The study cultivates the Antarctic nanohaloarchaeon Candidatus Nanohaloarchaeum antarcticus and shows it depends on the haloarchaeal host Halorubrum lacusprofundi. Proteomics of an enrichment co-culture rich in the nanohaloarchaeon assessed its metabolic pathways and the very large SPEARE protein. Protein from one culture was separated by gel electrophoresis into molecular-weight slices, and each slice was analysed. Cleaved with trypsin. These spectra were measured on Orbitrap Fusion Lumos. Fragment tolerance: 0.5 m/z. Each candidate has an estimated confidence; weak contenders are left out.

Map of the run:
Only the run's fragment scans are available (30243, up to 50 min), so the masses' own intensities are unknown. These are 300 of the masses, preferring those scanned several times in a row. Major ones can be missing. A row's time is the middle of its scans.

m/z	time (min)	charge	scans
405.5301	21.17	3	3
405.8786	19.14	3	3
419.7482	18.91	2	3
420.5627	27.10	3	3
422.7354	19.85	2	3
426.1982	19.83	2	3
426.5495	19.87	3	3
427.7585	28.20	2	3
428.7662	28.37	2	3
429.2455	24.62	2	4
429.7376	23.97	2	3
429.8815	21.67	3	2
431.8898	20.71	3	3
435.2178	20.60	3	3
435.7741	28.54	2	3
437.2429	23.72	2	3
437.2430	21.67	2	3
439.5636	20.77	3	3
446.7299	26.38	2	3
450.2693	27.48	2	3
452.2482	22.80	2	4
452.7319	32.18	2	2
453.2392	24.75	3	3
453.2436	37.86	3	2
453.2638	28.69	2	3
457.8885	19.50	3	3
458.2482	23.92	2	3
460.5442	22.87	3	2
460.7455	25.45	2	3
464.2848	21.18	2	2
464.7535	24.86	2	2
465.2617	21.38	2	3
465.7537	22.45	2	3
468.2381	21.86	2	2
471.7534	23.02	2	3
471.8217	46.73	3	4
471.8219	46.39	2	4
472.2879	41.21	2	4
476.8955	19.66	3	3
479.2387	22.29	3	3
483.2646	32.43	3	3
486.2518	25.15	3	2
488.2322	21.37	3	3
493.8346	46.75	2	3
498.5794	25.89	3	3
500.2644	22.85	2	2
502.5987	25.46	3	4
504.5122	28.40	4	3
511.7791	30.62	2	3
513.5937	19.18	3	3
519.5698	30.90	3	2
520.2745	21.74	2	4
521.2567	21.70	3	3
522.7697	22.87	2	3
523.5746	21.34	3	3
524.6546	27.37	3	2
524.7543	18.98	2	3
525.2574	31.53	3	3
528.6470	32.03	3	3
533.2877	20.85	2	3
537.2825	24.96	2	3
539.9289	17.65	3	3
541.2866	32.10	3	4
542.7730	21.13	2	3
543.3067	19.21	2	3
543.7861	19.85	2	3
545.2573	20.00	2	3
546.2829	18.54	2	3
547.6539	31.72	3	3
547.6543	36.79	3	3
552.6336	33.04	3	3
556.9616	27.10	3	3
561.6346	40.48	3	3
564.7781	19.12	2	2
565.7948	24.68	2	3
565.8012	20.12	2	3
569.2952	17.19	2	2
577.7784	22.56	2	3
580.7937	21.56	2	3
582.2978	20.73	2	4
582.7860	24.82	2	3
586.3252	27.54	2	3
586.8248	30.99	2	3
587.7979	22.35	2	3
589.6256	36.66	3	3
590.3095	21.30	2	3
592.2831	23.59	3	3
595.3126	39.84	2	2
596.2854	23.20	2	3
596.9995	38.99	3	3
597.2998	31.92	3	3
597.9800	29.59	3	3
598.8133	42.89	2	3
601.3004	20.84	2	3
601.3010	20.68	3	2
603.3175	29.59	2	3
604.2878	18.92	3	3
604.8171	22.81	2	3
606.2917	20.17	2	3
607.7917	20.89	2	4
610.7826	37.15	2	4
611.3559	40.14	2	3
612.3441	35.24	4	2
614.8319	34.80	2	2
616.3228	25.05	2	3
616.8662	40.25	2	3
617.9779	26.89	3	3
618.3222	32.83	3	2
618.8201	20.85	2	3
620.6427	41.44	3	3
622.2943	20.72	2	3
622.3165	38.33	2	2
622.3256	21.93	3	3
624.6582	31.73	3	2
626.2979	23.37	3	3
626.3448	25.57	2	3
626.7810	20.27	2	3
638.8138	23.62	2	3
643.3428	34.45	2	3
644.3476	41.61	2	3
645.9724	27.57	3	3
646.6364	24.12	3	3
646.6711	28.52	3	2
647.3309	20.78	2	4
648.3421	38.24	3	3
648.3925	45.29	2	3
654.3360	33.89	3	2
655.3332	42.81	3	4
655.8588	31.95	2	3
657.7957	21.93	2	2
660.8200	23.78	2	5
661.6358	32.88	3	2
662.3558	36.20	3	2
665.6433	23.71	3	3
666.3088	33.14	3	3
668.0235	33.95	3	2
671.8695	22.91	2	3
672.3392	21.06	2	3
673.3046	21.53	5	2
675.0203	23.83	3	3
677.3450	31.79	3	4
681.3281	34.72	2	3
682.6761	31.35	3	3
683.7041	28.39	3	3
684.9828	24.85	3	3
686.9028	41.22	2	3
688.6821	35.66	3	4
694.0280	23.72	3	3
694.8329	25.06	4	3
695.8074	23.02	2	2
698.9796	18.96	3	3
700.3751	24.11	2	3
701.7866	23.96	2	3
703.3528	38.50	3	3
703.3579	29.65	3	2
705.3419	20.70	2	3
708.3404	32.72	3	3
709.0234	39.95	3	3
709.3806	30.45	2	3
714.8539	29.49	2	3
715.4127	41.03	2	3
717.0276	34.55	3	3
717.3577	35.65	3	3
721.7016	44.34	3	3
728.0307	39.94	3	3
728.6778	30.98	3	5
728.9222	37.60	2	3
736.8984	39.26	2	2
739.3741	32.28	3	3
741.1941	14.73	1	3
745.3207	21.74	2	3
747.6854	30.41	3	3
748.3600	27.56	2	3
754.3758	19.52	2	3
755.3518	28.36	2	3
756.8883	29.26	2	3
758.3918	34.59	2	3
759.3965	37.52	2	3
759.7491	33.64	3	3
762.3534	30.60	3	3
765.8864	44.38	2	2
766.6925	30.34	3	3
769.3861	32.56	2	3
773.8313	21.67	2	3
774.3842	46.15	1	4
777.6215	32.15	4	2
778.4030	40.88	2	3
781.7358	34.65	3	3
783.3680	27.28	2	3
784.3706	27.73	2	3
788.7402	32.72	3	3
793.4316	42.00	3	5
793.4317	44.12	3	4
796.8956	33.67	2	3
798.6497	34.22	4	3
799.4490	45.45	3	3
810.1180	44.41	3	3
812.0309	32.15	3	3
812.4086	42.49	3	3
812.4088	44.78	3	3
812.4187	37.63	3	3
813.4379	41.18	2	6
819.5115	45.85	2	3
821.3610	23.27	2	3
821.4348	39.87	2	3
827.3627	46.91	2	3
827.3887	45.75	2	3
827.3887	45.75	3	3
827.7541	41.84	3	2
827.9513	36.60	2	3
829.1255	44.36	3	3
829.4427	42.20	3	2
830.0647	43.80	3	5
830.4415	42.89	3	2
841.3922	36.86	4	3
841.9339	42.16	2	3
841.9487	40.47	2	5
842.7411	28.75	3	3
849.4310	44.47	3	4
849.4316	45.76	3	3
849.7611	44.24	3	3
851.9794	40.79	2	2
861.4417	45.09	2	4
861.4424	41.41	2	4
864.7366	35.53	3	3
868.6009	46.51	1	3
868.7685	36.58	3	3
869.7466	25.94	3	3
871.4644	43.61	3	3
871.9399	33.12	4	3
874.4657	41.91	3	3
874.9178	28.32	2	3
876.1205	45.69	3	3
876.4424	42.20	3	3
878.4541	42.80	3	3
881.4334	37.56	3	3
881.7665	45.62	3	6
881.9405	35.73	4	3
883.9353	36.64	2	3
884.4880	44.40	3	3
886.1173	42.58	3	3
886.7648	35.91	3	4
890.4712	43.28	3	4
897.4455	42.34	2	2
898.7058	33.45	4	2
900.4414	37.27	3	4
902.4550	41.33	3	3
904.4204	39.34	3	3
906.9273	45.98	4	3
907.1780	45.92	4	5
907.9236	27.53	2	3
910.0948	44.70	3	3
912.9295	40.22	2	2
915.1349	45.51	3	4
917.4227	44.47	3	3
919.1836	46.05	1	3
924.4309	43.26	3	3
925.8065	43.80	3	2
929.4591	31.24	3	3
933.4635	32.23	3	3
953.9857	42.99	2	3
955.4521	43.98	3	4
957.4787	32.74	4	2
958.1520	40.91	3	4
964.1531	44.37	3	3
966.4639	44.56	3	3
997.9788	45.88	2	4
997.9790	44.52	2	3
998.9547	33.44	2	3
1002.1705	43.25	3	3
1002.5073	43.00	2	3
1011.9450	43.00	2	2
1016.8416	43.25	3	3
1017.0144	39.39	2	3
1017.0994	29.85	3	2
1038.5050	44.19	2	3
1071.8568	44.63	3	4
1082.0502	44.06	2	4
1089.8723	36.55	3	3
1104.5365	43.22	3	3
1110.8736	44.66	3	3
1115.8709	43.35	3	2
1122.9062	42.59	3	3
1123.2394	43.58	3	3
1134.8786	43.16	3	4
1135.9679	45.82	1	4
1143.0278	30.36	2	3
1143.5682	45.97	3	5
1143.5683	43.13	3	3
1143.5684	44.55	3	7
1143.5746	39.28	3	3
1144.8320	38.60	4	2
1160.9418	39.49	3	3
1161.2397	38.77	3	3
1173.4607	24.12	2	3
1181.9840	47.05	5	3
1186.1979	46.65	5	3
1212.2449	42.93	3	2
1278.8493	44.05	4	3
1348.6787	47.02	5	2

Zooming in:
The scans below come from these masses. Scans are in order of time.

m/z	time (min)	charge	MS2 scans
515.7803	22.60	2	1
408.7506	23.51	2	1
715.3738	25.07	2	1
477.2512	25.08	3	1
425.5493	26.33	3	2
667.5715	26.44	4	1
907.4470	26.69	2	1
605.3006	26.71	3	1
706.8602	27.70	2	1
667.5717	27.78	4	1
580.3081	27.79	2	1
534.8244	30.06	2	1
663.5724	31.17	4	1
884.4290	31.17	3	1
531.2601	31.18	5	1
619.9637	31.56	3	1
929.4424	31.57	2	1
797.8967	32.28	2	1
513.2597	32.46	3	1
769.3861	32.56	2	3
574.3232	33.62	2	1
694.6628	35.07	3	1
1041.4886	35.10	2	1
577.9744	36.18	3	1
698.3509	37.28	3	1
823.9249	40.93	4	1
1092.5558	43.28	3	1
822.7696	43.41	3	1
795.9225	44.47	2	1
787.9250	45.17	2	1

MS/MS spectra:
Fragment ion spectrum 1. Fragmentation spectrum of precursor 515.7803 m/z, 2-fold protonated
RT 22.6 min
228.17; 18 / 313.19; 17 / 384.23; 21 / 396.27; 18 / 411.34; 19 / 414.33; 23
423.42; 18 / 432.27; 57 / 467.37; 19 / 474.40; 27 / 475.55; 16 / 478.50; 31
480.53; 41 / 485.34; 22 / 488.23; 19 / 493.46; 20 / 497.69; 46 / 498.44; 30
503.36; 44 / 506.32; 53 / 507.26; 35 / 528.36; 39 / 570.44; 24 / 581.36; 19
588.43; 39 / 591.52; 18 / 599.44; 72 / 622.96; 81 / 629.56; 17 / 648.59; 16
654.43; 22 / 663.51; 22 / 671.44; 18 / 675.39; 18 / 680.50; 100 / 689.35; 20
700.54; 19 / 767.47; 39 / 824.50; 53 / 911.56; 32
Best match: SKAAGLAPAGST 90%
Ion assignments: 432.27 [y5] | 503.36 [y6] | 528.36 [b6] | 599.44 [b7] | 767.47 [b9] | 824.50 [b10] | 911.56 [b11] | 414.33 [y5-H2O] | 485.34 [y6-H2O] | 581.36 [b7-H2O] | 506.32 [p-H2O++]

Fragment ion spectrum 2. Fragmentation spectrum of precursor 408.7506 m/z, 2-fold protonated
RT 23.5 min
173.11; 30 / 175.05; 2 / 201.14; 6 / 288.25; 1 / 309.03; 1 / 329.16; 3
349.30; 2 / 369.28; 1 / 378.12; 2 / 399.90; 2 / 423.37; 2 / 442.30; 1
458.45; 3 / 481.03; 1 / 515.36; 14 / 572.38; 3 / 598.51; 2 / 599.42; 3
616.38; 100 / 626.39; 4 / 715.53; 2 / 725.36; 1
Best match: AELKLSR 50%; SIGSIALR 5%
Different peptides fit this precursor.
Ion assignments under the best match: 616.38 [y5] | 201.14 [b2] | 442.30 [b4] | 599.42 [y5-NH3] | 173.11 [a2] | 399.90 [p-H2O++]

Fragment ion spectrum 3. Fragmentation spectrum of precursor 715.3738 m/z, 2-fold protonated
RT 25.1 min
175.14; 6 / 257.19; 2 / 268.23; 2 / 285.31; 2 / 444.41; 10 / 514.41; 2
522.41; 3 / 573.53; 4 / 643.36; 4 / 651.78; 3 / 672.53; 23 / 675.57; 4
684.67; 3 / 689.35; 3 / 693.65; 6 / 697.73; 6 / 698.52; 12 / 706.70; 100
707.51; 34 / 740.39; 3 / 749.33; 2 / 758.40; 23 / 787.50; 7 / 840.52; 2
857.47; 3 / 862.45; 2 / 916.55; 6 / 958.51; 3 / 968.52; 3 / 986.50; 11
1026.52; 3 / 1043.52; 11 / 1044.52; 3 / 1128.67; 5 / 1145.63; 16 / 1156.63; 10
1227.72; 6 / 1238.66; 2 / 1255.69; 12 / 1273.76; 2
Best match: QRTQEDVEGIVR 99%
Ion assignments: 175.14 [y1] | 444.41 [y4] | 672.53 [y6] | 787.50 [y7] | 916.55 [y8] | 1145.63 [y10] | 285.31 [b2] | 514.41 [b4] | 643.36 [b5] | 758.40 [b6] | 857.47 [b7] | 986.50 [b8] | 1043.52 [b9] | 1156.63 [b10] | 1255.69 [b11] | 268.23 [b2-NH3] | 740.39 [b6-H2O] | 840.52 [b7-NH3] | 968.52 [b8-H2O] | 1238.66 [b11-NH3] | 958.51 [a8] | 1227.72 [a11] | 706.70 [p-H2O++]

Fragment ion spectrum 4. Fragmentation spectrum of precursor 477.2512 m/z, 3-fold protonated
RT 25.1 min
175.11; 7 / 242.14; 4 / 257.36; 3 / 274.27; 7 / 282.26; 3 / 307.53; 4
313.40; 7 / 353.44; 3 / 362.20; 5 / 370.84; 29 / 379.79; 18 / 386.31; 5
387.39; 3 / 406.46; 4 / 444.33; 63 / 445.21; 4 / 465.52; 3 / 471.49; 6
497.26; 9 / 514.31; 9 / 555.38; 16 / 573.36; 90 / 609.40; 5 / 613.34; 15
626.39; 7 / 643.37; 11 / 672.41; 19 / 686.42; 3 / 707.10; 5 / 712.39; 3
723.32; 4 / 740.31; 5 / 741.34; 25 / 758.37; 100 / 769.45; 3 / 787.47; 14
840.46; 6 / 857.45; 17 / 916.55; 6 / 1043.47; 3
The same neutral mass as scan 3, at another charge and at about the same time. The peaks in common include that scan's b6, b7, b9, y1, y4, y6, y7 and y8.
Best match: QRTQEDVEGIVR 99%
Ion assignments: 175.11 [y1] | 274.27 [y2] | 444.33 [y4] | 573.36 [y5] | 672.41 [y6] | 787.47 [y7] | 916.55 [y8] | 386.31 [b3] | 514.31 [b4] | 643.37 [b5] | 758.37 [b6] | 379.79 [b6++] | 857.45 [b7] | 1043.47 [b9] | 555.38 [y5-H2O] | 769.45 [y7-H2O] | 497.26 [b4-NH3] | 626.39 [b5-NH3] | 740.31 [b6-H2O] | 741.34 [b6-NH3] | 370.84 [b6-H2O++] | 840.46 [b7-NH3] | 445.21 [y4 13C]

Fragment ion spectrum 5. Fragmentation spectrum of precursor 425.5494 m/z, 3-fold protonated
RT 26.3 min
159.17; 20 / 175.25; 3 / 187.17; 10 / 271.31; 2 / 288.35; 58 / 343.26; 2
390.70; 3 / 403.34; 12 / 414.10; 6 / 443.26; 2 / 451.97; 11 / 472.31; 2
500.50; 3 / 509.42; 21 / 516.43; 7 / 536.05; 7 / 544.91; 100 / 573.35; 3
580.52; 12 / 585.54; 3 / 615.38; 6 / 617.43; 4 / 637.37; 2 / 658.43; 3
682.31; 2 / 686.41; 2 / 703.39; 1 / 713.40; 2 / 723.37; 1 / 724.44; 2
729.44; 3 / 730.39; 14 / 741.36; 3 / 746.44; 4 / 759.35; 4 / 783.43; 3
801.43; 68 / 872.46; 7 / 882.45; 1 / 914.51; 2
Best match: DAADRETLDLR 99%
Ion assignments: 175.25 [y1] | 288.35 [y2] | 403.34 [y3] | 516.43 [y4] | 617.43 [y5] | 746.44 [y6] | 451.97 [y7++] | 509.42 [y8++] | 544.91 [y9++] | 580.52 [y10++] | 187.17 [b2] | 658.43 [b6] | 759.35 [b7] | 872.46 [b8] | 271.31 [y2-NH3] | 729.44 [y6-NH3] | 500.50 [y8-H2O++] | 536.05 [y9-H2O++] | 741.36 [b7-H2O] | 159.17 [a2]

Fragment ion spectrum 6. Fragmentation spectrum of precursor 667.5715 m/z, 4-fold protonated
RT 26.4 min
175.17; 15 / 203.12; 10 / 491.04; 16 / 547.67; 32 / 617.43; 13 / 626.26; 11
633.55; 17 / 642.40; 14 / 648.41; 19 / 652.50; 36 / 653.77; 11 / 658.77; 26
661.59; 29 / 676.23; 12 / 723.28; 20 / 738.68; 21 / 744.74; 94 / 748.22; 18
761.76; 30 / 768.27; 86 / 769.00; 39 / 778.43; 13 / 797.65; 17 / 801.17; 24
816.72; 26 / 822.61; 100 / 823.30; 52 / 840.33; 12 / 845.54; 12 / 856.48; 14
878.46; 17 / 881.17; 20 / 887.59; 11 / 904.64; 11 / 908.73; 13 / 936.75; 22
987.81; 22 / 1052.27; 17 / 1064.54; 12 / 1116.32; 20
Best match: TTYAGAETGHQMLHTM[Oxidation]YEQVVKR 85%; TTYAGAETGHQM[Oxidation]LHTMYEQVVKR 10%
Same sequence; the site is what is uncertain.
Ion assignments under the best match: 175.17 [y1] | 653.77 [y10++] | 840.33 [y13++] | 908.73 [y14++] | 987.81 [y16++] | 658.77 [y16+++] | 1052.27 [y17++] | 1116.32 [y19++] | 744.74 [y19+++] | 768.27 [y20+++] | 822.61 [y21+++] | 203.12 [b2] | 723.28 [b19+++] | 676.23 [b7-H2O]

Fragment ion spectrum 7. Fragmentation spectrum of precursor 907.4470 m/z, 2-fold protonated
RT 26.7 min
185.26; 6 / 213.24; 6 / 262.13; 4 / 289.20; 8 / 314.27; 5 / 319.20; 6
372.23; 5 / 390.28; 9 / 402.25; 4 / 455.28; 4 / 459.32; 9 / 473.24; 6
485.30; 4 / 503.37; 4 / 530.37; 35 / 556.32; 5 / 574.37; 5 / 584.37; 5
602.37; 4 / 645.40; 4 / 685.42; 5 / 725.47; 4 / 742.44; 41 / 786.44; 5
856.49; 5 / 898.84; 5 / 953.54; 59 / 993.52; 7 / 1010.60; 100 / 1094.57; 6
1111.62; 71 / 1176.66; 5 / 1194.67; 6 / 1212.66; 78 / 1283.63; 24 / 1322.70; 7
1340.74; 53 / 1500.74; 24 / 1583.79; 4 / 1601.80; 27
Best match: LVTC[Carbamidomethyl]GATTGPNPDAGLNR 99%
Ion assignments: 289.20 [y2] | 402.25 [y3] | 459.32 [y4] | 530.37 [y5] | 645.40 [y6] | 742.44 [y7] | 856.49 [y8] | 953.54 [y9] | 1010.60 [y10] | 1111.62 [y11] | 556.32 [y11++] | 1212.66 [y12] | 1283.63 [y13] | 1340.74 [y14] | 1500.74 [y15] | 1601.80 [y16] | 213.24 [b2] | 314.27 [b3] | 602.37 [b6] | 725.47 [y7-NH3] | 993.52 [y10-NH3] | 1094.57 [y11-NH3] | 1194.67 [y12-H2O] | 1322.70 [y14-H2O] | 1583.79 [y16-H2O] | 584.37 [b6-H2O] | 685.42 [b7-H2O] | 786.44 [b8-H2O] | 185.26 [a2] | 503.37 [a5] | 574.37 [a6]

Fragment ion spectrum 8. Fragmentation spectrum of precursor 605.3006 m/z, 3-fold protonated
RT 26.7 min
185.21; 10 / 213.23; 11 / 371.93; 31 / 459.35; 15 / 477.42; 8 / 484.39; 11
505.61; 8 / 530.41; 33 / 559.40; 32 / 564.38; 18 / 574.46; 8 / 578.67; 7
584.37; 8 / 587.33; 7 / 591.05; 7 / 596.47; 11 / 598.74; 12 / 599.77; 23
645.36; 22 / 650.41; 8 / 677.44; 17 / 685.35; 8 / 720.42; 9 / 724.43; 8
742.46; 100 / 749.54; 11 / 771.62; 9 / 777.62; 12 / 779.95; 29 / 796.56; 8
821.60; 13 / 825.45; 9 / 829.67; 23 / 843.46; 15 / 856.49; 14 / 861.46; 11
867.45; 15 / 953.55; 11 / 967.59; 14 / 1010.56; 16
The same neutral mass as scan 7, in a different charge state and at about the same time. Shared peaks include that scan's b2, y4, y5, y6, y7, y8, y9 and y10.
Best match: LVTC[Carbamidomethyl]GATTGPNPDAGLNR 90%
Ion assignments: 459.35 [y4] | 530.41 [y5] | 645.36 [y6] | 742.46 [y7] | 371.93 [y7++] | 856.49 [y8] | 953.55 [y9] | 477.42 [y9++] | 1010.56 [y10] | 213.23 [b2] | 861.46 [b9] | 724.43 [y7-H2O] | 584.37 [b6-H2O] | 685.35 [b7-H2O] | 843.46 [b9-H2O] | 185.21 [a2] | 574.46 [a6]

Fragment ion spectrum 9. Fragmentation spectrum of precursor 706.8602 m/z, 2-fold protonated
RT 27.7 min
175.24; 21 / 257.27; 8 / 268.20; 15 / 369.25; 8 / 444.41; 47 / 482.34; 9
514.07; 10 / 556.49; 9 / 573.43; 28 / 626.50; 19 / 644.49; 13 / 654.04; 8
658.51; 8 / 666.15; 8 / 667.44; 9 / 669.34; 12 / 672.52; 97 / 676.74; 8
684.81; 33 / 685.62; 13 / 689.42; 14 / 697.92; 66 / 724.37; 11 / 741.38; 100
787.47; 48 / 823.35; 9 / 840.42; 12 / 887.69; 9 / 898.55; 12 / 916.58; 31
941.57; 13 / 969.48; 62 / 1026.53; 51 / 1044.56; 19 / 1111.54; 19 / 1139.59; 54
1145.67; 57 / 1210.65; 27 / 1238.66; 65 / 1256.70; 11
Relative to scan 4, the neutral mass is about 17.03 Da lighter. Shared peaks include that scan's y1, y4, y5, y6, y7 and y8. Moved by the same mass: scan 4's b3 to 369.25, b5 to 626.50, b6 to 741.38, b7 to 840.42, b9 to 1026.53.
Best match: [Gln->pyro-Glu]-QRTQEDVEGIVR 99%
Ion assignments: 175.24 [y1] | 444.41 [y4] | 573.43 [y5] | 672.52 [y6] | 787.47 [y7] | 916.58 [y8] | 1044.56 [y9] | 1145.67 [y10] | 268.20 [b2] | 369.25 [b3] | 626.50 [b5] | 741.38 [b6] | 840.42 [b7] | 969.48 [b8] | 1026.53 [b9] | 1139.59 [b10] | 1238.66 [b11] | 257.27 [y2-NH3] | 898.55 [y8-H2O] | 724.37 [b6-NH3] | 823.35 [b7-NH3] | 1210.65 [a11] | 514.07 [y9-H2O++ or b9++] | 697.92 [p-H2O++]

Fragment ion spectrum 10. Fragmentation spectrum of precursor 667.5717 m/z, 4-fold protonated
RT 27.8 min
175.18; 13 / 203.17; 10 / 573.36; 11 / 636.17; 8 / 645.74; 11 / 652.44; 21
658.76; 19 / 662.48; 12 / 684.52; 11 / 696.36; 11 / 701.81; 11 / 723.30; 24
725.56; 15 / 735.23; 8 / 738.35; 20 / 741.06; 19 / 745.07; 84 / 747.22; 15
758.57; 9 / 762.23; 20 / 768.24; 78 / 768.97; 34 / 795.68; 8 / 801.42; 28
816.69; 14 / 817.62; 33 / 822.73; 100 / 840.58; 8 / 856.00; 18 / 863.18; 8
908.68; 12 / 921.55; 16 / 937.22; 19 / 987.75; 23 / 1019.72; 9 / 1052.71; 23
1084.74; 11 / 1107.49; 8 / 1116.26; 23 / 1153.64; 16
The same precursor as scan 6. A modification may sit on another residue here, which would move the fragments between the two sites. Shared peaks include scan 6's b19+++, y1, y14++, y16++, y16+++, y19++, y20+++ and y21+++.
Best match: TTYAGAETGHQM[Oxidation]LHTMYEQVVKR 98%
Ion assignments: 175.18 [y1] | 758.57 [y6] | 921.55 [y7] | 1052.71 [y8] | 1153.64 [y9] | 908.68 [y14++] | 937.22 [y15++] | 987.75 [y16++] | 658.76 [y16+++] | 725.56 [y18+++] | 1116.26 [y19++] | 768.24 [y20+++] | 822.73 [y21+++] | 203.17 [b2] | 723.30 [b19+++]

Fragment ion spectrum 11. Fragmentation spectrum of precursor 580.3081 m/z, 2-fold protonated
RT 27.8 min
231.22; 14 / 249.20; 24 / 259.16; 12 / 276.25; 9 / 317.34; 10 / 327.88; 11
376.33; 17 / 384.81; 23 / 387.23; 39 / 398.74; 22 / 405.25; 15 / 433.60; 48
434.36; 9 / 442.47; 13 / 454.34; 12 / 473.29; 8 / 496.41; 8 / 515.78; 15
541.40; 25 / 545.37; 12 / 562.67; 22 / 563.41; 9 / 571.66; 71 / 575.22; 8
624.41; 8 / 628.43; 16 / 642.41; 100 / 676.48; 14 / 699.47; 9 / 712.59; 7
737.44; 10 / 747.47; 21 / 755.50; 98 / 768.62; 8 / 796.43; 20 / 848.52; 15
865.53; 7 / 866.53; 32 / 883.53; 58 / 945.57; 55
Best match: EFQITSHGLK 99%
Ion assignments: 317.34 [y3] | 454.34 [y4] | 541.40 [y5] | 642.41 [y6] | 755.50 [y7] | 883.53 [y8] | 442.47 [y8++] | 515.78 [y9++] | 405.25 [b3] | 624.41 [y6-H2O] | 737.44 [y7-H2O] | 865.53 [y8-H2O] | 866.53 [y8-NH3] | 259.16 [b2-H2O] | 387.23 [b3-H2O] | 249.20 [a2] | 571.66 [p-H2O++]

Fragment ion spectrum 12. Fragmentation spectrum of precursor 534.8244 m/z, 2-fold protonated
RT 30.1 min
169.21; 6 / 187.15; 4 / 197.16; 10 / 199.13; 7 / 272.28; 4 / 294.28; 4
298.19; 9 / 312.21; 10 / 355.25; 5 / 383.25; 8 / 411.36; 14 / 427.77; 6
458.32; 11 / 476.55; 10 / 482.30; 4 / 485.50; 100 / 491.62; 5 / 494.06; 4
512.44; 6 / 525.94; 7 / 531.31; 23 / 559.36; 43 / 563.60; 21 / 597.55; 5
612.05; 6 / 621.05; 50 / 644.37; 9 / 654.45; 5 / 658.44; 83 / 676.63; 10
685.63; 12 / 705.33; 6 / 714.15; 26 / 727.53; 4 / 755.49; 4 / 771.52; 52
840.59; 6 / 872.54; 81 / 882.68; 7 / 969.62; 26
Best match: VPTIVTSVPR 99%
Ion assignments: 272.28 [y2] | 458.32 [y4] | 559.36 [y5] | 658.44 [y6] | 771.52 [y7] | 872.54 [y8] | 969.62 [y9] | 485.50 [y9++] | 197.16 [b2] | 298.19 [b3] | 411.36 [b4] | 427.77 [y8-H2O++] | 476.55 [y9-H2O++] | 169.21 [a2] | 383.25 [a4] | 482.30 [a5] | 525.94 [p-H2O++]

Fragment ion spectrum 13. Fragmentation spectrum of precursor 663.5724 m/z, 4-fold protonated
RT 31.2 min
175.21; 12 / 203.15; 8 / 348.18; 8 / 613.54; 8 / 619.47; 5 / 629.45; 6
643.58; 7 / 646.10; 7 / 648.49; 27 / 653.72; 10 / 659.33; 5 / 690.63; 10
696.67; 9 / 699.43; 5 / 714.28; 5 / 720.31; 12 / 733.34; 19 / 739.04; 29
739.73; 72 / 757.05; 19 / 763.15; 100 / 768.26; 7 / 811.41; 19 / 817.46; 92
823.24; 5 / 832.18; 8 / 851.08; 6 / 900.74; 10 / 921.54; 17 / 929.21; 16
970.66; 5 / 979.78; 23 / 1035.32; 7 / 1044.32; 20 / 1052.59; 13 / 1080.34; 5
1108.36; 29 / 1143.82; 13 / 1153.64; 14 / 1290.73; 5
Against scan 6, the neutral mass is about 16.00 Da lighter. The peaks in common include that scan's b2 and y1. Moved by the same mass, divided by the ion's charge: scan 6's y10++ to 646.10, y13++ to 832.18, y14++ to 900.74, y16++ to 979.78, y16+++ to 653.72.
Best match: TTYAGAETGHQMLHTMYEQVVKR 99%
Ion assignments: 175.21 [y1] | 629.45 [y5] | 921.54 [y7] | 1052.59 [y8] | 1153.64 [y9] | 1290.73 [y10] | 646.10 [y10++] | 768.26 [y12++] | 832.18 [y13++] | 900.74 [y14++] | 929.21 [y15++] | 979.78 [y16++] | 653.72 [y16+++] | 1044.32 [y17++] | 696.67 [y17+++] | 720.31 [y18+++] | 1108.36 [y19++] | 739.04 [y19+++] | 1143.82 [y20++] | 763.15 [y20+++] | 817.46 [y21+++] | 851.08 [y22+++] | 203.15 [b2] | 970.66 [y16-H2O++] | 348.18 [b3-H2O] | 757.05 [y20-H2O+++ or y20-NH3+++] | 811.41 [y21-H2O+++ or y21-NH3+++] | 659.33 [p-H2O++++]

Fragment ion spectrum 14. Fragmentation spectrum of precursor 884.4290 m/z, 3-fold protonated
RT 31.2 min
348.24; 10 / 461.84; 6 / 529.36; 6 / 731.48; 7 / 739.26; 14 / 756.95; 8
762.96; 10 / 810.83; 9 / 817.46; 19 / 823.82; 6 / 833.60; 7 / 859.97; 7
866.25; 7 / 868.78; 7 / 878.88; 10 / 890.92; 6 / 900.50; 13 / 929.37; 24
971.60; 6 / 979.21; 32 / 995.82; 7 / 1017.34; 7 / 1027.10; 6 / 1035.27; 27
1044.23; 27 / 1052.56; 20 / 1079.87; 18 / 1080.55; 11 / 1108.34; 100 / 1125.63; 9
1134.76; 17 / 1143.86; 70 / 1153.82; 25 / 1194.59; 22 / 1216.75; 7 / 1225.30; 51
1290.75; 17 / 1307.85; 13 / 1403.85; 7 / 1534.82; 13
Same neutral mass as scan 13, at another charge and at about the same time. Recurring here: that scan's y14++, y15++, y17++, y19++, y19+++, y20++, y20+++ and y21+++.
Best match: TTYAGAETGHQMLHTMYEQVVKR 99%
Ion assignments: 1052.56 [y8] | 1153.82 [y9] | 1290.75 [y10] | 1403.85 [y11] | 1534.82 [y12] | 900.50 [y14++] | 929.37 [y15++] | 979.21 [y16++] | 1044.23 [y17++] | 1079.87 [y18++] | 1108.34 [y19++] | 739.26 [y19+++] | 1143.86 [y20++] | 762.96 [y20+++] | 1225.30 [y21++] | 817.46 [y21+++] | 866.25 [b16++] | 1125.63 [b20++] | 1035.27 [y17-H2O++] | 1134.76 [y20-H2O++] | 348.24 [b3-H2O] | 971.60 [b10-H2O] | 878.88 [p-H2O+++]

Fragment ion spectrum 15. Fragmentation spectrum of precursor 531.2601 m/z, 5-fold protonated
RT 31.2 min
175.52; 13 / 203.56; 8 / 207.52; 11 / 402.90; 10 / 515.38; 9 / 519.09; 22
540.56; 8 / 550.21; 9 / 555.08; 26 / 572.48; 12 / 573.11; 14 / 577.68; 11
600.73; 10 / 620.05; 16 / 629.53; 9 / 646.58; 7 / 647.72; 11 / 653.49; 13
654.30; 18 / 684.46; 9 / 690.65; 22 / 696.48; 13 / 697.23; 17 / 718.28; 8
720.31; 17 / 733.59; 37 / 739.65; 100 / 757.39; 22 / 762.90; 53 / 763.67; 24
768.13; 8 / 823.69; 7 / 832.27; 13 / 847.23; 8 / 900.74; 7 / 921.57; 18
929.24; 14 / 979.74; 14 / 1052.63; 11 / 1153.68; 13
Best match: TTYAGAETGHQMLHTMYEQVVKR via the M+1 peak 99%
Ion assignments: 629.53 [y5] | 921.57 [y7] | 1052.63 [y8] | 1153.68 [y9] | 768.13 [y12++] | 832.27 [y13++] | 555.08 [y13+++] | 900.74 [y14++] | 600.73 [y14+++] | 929.24 [y15++] | 620.05 [y15+++] | 979.74 [y16++] | 653.49 [y16+++] | 696.48 [y17+++] | 720.31 [y18+++] | 762.90 [y20+++] | 577.68 [y9++ or b16+++]

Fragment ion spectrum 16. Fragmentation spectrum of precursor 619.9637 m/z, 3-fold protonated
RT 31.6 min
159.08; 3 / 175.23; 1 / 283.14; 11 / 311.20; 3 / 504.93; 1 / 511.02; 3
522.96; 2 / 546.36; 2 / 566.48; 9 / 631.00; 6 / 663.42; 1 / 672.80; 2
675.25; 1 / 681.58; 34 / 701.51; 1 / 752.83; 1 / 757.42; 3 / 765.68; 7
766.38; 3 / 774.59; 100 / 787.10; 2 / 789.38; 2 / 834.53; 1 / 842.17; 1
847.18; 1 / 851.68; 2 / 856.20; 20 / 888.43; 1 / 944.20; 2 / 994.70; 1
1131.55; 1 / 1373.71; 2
Best match: FYWTESRVNEELER 99%
Ion assignments: 888.43 [y7] | 1131.55 [y9] | 566.48 [y9++] | 631.00 [y10++] | 681.58 [y11++] | 774.59 [y12++] | 856.20 [y13++] | 311.20 [b2] | 765.68 [y12-H2O++] | 283.14 [a2] | 159.08 [imm(W)]

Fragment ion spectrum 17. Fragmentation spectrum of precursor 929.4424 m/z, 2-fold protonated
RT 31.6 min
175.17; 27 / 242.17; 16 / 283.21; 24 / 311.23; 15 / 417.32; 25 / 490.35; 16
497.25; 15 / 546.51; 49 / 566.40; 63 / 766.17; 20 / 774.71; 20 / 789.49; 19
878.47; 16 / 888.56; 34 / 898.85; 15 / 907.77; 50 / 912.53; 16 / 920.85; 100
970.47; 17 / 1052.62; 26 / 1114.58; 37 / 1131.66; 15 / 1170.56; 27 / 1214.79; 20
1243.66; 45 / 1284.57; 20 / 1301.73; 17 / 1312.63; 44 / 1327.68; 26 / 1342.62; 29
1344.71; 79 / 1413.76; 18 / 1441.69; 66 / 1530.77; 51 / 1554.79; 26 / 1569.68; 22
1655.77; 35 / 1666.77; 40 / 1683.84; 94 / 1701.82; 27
Same neutral mass as scan 16, at another charge and at about the same time. Recurring here: scan 16's b2, y7, y9, y9++ and y12++.
Best match: FYWTESRVNEELER 99%
Ion assignments: 175.17 [y1] | 417.32 [y3] | 546.51 [y4] | 789.49 [y6] | 888.56 [y7] | 1131.66 [y9] | 566.40 [y9++] | 774.71 [y12++] | 311.23 [b2] | 497.25 [b3] | 970.47 [b7] | 1312.63 [b10] | 1441.69 [b11] | 1554.79 [b12] | 1683.84 [b13] | 1114.58 [y9-NH3] | 1243.66 [y10-NH3] | 1344.71 [y11-NH3] | 1530.77 [y12-NH3] | 1052.62 [b8-NH3] | 1666.77 [b13-NH3] | 283.21 [a2] | 1284.57 [a10] | 1413.76 [a11] | 920.85 [p-H2O++]

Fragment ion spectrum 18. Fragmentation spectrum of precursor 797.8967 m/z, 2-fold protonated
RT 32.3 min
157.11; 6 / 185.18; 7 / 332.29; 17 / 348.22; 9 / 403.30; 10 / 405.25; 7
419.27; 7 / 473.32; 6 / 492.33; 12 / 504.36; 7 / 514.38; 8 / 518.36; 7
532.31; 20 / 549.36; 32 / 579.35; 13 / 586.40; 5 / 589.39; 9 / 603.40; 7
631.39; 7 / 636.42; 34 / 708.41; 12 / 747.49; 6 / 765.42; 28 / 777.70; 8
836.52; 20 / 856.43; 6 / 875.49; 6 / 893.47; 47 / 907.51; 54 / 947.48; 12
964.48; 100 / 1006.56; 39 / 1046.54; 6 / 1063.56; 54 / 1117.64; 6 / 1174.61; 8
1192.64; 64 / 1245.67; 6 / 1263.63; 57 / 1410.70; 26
Best match: ALFAEVAQE[Carbamidomethyl]SPGYR 60%
Ion assignments: 492.33 [y4] | 579.35 [y5] | 765.42 [y6] | 893.47 [y7] | 964.48 [y8] | 1063.56 [y9] | 1192.64 [y10] | 1263.63 [y11] | 1410.70 [y12] | 185.18 [b2] | 332.29 [b3] | 403.30 [b4] | 532.31 [b5] | 631.39 [b6] | 747.49 [y6-H2O] | 875.49 [y7-H2O] | 947.48 [y8-NH3] | 1046.54 [y9-NH3] | 1174.61 [y10-H2O] | 1245.67 [y11-H2O] | 514.38 [b5-H2O] | 504.36 [a5] | 603.40 [a6]

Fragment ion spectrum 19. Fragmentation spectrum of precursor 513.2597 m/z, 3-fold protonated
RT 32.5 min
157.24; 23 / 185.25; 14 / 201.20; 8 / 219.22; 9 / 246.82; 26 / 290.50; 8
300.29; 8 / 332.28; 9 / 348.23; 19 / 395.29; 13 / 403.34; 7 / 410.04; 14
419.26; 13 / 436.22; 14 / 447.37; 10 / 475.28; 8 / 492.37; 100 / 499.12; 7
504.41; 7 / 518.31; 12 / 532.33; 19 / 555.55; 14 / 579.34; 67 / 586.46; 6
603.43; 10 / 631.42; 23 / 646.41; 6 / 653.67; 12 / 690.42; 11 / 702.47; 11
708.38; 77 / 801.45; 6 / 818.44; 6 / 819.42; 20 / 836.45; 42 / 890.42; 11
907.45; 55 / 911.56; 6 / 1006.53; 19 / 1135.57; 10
Best match: ALFAEVAQESPGYR 99%
Ion assignments: 395.29 [y3] | 492.37 [y4] | 246.82 [y4++] | 579.34 [y5] | 290.50 [y5++] | 708.38 [y6] | 836.45 [y7] | 907.45 [y8] | 1006.53 [y9] | 1135.57 [y10] | 185.25 [b2] | 332.28 [b3] | 403.34 [b4] | 532.33 [b5] | 631.42 [b6] | 702.47 [b7] | 475.28 [y4-NH3] | 690.42 [y6-H2O] | 818.44 [y7-H2O] | 819.42 [y7-NH3] | 890.42 [y8-NH3] | 603.43 [a6] | 157.24 [a2 or y1-H2O]

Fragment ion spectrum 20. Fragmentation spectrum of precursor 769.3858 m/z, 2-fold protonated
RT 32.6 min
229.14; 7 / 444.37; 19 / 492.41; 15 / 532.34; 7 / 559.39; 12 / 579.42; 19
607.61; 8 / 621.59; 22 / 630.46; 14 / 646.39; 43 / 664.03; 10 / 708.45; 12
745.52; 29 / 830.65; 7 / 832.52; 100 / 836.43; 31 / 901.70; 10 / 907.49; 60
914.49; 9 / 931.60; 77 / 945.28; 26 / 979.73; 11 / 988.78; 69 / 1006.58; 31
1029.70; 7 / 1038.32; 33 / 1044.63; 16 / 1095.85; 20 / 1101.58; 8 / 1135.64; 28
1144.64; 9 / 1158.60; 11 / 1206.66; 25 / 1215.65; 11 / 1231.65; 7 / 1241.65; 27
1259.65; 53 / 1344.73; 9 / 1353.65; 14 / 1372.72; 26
Same neutral mass as scan 19, in a different charge state and at about the same time. The peaks in common include scan 19's b5, y4, y5, y6, y7, y8, y9 and y10.
Best match: ALFAEVAQESPGYR 99%
Ion assignments: 492.41 [y4] | 579.42 [y5] | 708.45 [y6] | 836.43 [y7] | 907.49 [y8] | 1006.58 [y9] | 1135.64 [y10] | 1206.66 [y11] | 1353.65 [y12] | 532.34 [b5] | 830.65 [b8] | 559.39 [y10-H2O++] | 1029.70 [b10-NH3] | 931.60 [a9]

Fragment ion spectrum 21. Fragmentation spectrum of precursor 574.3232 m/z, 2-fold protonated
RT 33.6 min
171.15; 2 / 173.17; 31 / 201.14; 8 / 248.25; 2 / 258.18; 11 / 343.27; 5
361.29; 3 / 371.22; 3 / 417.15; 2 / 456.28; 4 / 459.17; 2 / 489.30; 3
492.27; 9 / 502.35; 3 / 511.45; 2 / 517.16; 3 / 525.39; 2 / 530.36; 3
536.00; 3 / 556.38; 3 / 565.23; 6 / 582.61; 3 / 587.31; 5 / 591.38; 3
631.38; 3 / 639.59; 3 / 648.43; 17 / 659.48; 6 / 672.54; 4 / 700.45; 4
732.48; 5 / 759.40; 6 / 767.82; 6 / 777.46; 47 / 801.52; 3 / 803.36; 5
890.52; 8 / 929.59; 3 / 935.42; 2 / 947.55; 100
Best match: SIGIEGVMITK 99%
Ion assignments: 248.25 [y2] | 361.29 [y3] | 492.27 [y4] | 591.38 [y5] | 648.43 [y6] | 777.46 [y7] | 890.52 [y8] | 947.55 [y9] | 201.14 [b2] | 258.18 [b3] | 371.22 [b4] | 631.38 [y6-NH3] | 929.59 [y9-H2O] | 173.17 [a2]

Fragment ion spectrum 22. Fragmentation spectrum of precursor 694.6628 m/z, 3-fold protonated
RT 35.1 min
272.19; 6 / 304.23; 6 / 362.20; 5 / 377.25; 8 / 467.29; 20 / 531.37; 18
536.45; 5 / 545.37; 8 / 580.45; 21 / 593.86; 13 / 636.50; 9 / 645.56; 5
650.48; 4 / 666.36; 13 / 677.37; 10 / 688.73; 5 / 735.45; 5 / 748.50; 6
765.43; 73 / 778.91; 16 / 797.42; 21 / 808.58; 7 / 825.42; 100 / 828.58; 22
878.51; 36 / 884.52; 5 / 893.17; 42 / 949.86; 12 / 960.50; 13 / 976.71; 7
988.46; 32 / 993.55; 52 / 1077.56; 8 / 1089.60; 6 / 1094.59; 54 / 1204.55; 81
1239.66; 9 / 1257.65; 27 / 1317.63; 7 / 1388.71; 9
Best match: RGYPGYMYTDLANLYER 99%
Ion assignments: 304.23 [y2] | 467.29 [y3] | 580.45 [y4] | 765.43 [y6] | 878.51 [y7] | 993.55 [y8] | 1094.59 [y9] | 1257.65 [y10] | 377.25 [b3] | 531.37 [b5] | 825.42 [b7] | 988.46 [b8] | 1089.60 [b9] | 545.37 [b9++] | 1204.55 [b10] | 1317.63 [b11] | 808.58 [b14++] | 748.50 [y6-NH3] | 1077.56 [y9-NH3] | 1239.66 [y10-H2O] | 536.45 [b9-H2O++] | 593.86 [b10-H2O++] | 650.48 [b11-H2O++] | 666.36 [a6] | 797.42 [a7] | 960.50 [a8] | 677.37 [b6-NH3 or y5-NH3] | 1388.71 [y11 or b12] | 688.73 [p-H2O+++]

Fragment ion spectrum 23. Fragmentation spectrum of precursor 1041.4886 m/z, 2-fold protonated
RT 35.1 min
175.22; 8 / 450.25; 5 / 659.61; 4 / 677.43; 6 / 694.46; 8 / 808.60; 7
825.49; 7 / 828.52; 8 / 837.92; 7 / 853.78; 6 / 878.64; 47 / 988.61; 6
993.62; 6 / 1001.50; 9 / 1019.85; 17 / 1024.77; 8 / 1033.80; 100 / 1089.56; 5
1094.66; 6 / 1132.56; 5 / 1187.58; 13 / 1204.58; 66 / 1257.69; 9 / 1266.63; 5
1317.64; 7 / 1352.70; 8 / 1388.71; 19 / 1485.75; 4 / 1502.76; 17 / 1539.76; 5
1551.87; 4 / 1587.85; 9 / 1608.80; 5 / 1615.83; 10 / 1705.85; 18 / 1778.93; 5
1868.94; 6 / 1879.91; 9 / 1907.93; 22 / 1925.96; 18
Same neutral mass as scan 22, at another charge and at about the same time. Shared peaks include that scan's b8, b9, b10, b11, y7, y8, y9 and y10.
Best match: RGYPGYMYTDLANLYER 99%
Ion assignments: 175.22 [y1] | 878.64 [y7] | 993.62 [y8] | 1094.66 [y9] | 1257.69 [y10] | 1551.87 [y12] | 1608.80 [y13] | 1705.85 [y14] | 853.78 [y14++] | 1868.94 [y15] | 1925.96 [y16] | 825.49 [b7] | 988.61 [b8] | 1089.56 [b9] | 1204.58 [b10] | 1317.64 [b11] | 659.61 [b11++] | 1502.76 [b13] | 1615.83 [b14] | 1778.93 [b15] | 1907.93 [b16] | 450.25 [y3-NH3] | 1187.58 [b10-NH3] | 1485.75 [b13-NH3] | 1587.85 [a14] | 1879.91 [a16] | 1388.71 [y11 or b12]

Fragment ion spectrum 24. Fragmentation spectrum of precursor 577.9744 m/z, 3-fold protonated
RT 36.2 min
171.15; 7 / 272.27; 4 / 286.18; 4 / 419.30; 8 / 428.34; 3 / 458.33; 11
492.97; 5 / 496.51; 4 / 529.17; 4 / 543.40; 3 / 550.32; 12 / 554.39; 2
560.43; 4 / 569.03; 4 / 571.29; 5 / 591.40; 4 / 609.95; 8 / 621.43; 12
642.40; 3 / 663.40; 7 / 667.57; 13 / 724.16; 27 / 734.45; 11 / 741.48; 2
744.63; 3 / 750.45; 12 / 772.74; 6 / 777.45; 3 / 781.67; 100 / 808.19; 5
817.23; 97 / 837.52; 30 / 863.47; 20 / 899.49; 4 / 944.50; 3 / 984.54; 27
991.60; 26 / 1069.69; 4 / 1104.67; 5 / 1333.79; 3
Best match: VADLDNIKEAIMFPR 99%
Ion assignments: 272.27 [y2] | 419.30 [y3] | 550.32 [y4] | 663.40 [y5] | 734.45 [y6] | 863.47 [y7] | 991.60 [y8] | 496.51 [y8++] | 1104.67 [y9] | 609.95 [y10++] | 1333.79 [y11] | 667.57 [y11++] | 724.16 [y12++] | 781.67 [y13++] | 817.23 [y14++] | 171.15 [b2] | 286.18 [b3] | 741.48 [b7] | 1069.69 [b10]

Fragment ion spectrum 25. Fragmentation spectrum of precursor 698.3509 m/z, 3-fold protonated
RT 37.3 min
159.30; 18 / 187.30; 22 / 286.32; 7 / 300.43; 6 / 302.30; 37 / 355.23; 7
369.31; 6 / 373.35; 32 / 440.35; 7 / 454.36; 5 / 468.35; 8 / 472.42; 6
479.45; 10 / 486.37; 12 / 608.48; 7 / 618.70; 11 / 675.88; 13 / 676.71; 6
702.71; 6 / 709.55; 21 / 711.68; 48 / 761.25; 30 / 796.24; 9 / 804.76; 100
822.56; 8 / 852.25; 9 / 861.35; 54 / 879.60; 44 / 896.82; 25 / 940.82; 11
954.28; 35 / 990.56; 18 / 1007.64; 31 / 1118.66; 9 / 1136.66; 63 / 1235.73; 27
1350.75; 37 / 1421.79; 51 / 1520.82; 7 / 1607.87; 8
Best match: DADALSVADVEQGITEFGKK 99%
Ion assignments: 479.45 [y4] | 608.48 [y5] | 709.55 [y6] | 822.56 [y7] | 879.60 [y8] | 440.35 [y8++] | 1007.64 [y9] | 1136.66 [y10] | 1235.73 [y11] | 618.70 [y11++] | 1350.75 [y12] | 675.88 [y12++] | 1421.79 [y13] | 711.68 [y13++] | 1520.82 [y14] | 761.25 [y14++] | 1607.87 [y15] | 804.76 [y15++] | 861.35 [y16++] | 896.82 [y17++] | 954.28 [y18++] | 187.30 [b2] | 302.30 [b3] | 373.35 [b4] | 486.37 [b5] | 990.56 [y9-NH3] | 1118.66 [y10-H2O] | 702.71 [y13-H2O++] | 852.25 [y16-H2O++] | 468.35 [b5-H2O] | 159.30 [a2]

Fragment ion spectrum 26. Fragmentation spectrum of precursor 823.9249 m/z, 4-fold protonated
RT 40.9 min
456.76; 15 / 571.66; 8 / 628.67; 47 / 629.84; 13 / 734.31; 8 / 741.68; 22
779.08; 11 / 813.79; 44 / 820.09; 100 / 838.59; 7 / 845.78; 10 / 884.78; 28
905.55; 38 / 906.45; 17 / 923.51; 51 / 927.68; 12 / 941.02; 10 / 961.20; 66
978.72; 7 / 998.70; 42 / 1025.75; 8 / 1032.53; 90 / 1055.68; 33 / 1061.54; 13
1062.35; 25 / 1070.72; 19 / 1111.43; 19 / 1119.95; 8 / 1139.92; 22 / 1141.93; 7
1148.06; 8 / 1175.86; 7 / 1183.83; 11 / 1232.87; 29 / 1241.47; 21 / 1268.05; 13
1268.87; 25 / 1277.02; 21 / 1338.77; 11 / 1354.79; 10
Best match: QATLLDVDGRDLADLRADAEVGADALGDLAPR 90%
Ion assignments: 571.66 [y5] | 628.67 [y6] | 927.68 [y9] | 998.70 [y10] | 1055.68 [y11] | 1354.79 [y14] | 905.55 [y18++] | 884.78 [y26+++] | 1119.95 [b21++] | 1183.83 [b23++] | 1241.47 [b24++] | 838.59 [b8-H2O] | 741.68 [y7 or b7] | 1268.05 [b25-H2O++ or y25-H2O++] | 1277.02 [y25++ or b25++] | 629.84 [y6 13C]

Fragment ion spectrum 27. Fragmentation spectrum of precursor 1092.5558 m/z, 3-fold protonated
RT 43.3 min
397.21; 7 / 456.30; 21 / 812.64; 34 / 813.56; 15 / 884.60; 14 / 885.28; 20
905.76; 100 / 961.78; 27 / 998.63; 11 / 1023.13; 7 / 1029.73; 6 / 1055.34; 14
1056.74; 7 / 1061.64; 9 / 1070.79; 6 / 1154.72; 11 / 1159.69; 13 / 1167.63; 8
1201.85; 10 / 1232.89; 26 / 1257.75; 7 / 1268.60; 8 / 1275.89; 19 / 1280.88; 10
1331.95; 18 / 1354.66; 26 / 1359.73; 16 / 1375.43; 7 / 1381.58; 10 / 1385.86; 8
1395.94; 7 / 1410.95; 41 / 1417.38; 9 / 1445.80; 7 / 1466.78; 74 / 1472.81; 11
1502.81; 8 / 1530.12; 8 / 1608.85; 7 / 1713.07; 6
Compared with scan 26, the neutral mass is about 17.02 Da lighter. The peaks in common include that scan's y14, y18++ and y26+++. Shifted by that mass, divided by the ion's charge: that scan's b24++ to 1232.89.
Best match: [Gln->pyro-Glu]-QATLLDVDGRDLADLRADAEVGADALGDLAPR 90%
Ion assignments: 456.30 [y4] | 812.64 [y8] | 1154.72 [y12] | 1354.66 [y14] | 905.76 [y18++] | 1055.34 [y21++] | 884.60 [y26+++] | 397.21 [b4] | 1167.63 [b11] | 1280.88 [b12] | 1466.78 [b14] | 961.78 [b18++] | 1061.64 [b20++] | 1232.89 [b24++] | 1410.95 [b28++] | 1502.81 [b30++] | 998.63 [y10 or y20++] | 813.56 [y8 13C]

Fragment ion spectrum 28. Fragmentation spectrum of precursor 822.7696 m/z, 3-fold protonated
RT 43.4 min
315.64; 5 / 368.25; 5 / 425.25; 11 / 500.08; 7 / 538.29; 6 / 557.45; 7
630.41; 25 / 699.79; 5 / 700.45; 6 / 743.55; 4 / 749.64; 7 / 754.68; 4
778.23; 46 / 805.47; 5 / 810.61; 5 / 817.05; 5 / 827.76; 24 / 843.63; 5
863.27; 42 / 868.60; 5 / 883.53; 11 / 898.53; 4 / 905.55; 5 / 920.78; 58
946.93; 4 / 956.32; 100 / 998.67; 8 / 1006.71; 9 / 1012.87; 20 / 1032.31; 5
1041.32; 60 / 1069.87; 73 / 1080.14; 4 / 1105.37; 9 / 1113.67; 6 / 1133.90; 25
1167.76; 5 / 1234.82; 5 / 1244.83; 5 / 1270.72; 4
Best match: EAGAGGLADAVGVAVDDLAAAELVRR 99%
Ion assignments: 743.55 [y6] | 998.67 [y9] | 1113.67 [y10] | 557.45 [y10++] | 699.79 [y13++] | 749.64 [y14++] | 778.23 [y15++] | 827.76 [y16++] | 863.27 [y17++] | 920.78 [y18++] | 956.32 [y19++] | 1012.87 [y20++] | 1041.32 [y21++] | 1069.87 [y22++] | 1105.37 [y23++] | 1133.90 [y24++] | 868.60 [y8-NH3] | 368.25 [b5-H2O] | 425.25 [b6-H2O] | 538.29 [b7-H2O] | 817.05 [p-H2O+++]

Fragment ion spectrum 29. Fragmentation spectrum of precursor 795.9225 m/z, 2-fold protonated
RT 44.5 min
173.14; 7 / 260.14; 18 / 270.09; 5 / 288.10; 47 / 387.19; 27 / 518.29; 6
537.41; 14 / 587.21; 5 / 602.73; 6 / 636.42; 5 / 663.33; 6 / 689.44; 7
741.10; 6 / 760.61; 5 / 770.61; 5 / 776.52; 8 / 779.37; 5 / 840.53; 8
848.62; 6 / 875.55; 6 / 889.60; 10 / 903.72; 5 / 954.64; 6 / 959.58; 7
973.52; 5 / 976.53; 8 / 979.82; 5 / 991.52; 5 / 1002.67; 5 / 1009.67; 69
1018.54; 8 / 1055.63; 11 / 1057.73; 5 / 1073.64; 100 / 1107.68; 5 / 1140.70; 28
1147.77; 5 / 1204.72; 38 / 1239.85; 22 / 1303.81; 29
Best match: TWVMPSLLM[Oxidation]VLER 99%
Ion assignments: 663.33 [y5] | 776.52 [y6] | 889.60 [y7] | 976.53 [y8] | 1073.64 [y9] | 537.41 [y9++] | 1204.72 [y10] | 1303.81 [y11] | 288.10 [b2] | 387.19 [b3] | 518.29 [b4] | 959.58 [y8-NH3] | 1055.63 [y9-H2O] | 270.09 [b2-H2O] | 1057.73 [b9-H2O] | 260.14 [a2] | 587.21 [a5]

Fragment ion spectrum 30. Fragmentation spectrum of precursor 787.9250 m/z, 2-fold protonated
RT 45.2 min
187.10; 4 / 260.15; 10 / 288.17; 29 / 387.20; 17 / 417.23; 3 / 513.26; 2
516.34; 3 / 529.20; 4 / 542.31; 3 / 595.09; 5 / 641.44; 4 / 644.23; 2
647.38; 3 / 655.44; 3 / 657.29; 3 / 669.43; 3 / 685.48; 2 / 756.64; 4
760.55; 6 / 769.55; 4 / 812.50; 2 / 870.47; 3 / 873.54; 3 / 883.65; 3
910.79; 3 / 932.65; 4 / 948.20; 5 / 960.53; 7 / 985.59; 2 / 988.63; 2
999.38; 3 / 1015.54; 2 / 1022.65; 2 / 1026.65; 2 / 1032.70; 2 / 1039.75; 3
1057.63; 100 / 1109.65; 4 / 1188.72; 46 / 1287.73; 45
Relative to scan 29, the neutral mass is about 16.00 Da lighter. Recurring here: scan 29's b2 and b3. Moved by the same mass: that scan's y5 to 647.38, y6 to 760.55, y7 to 873.54, y8 to 960.53, y9 to 1057.63.
Best match: TWVMPSLLMVLER 99%
Ion assignments: 417.23 [y3] | 516.34 [y4] | 647.38 [y5] | 760.55 [y6] | 873.54 [y7] | 960.53 [y8] | 1057.63 [y9] | 1188.72 [y10] | 595.09 [y10++] | 1287.73 [y11] | 288.17 [b2] | 387.20 [b3] | 1039.75 [y9-H2O] | 260.15 [a2]

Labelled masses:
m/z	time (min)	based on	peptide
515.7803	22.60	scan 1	SKAAGLAPAGST
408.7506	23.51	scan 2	AELKLSR (only a guess)
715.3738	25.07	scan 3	QRTQEDVEGIVR
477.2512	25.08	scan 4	QRTQEDVEGIVR
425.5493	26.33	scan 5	DAADRETLDLR
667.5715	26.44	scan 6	TTYAGAETGHQMLHTM[Oxidation]YEQVVKR (site uncertain)
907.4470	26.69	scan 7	LVTC[Carbamidomethyl]GATTGPNPDAGLNR
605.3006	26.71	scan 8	LVTC[Carbamidomethyl]GATTGPNPDAGLNR
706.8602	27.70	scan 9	[Gln->pyro-Glu]-QRTQEDVEGIVR
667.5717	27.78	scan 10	TTYAGAETGHQM[Oxidation]LHTMYEQVVKR
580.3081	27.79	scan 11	EFQITSHGLK
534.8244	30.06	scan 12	VPTIVTSVPR
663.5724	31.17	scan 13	TTYAGAETGHQMLHTMYEQVVKR
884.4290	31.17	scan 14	TTYAGAETGHQMLHTMYEQVVKR
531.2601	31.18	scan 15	TTYAGAETGHQMLHTMYEQVVKR via the M+1 peak
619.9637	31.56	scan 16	FYWTESRVNEELER
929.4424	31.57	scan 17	FYWTESRVNEELER
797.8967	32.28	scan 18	ALFAEVAQE[Carbamidomethyl]SPGYR (uncertain)
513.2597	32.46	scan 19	ALFAEVAQESPGYR
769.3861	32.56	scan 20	ALFAEVAQESPGYR
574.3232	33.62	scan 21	SIGIEGVMITK
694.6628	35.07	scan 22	RGYPGYMYTDLANLYER
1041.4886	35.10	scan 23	RGYPGYMYTDLANLYER
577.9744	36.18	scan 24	VADLDNIKEAIMFPR
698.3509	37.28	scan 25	DADALSVADVEQGITEFGKK
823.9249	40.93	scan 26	QATLLDVDGRDLADLRADAEVGADALGDLAPR
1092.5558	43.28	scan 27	[Gln->pyro-Glu]-QATLLDVDGRDLADLRADAEVGADALGDLAPR
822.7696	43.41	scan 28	EAGAGGLADAVGVAVDDLAAAELVRR
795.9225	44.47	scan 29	TWVMPSLLM[Oxidation]VLER
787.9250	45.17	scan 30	TWVMPSLLMVLER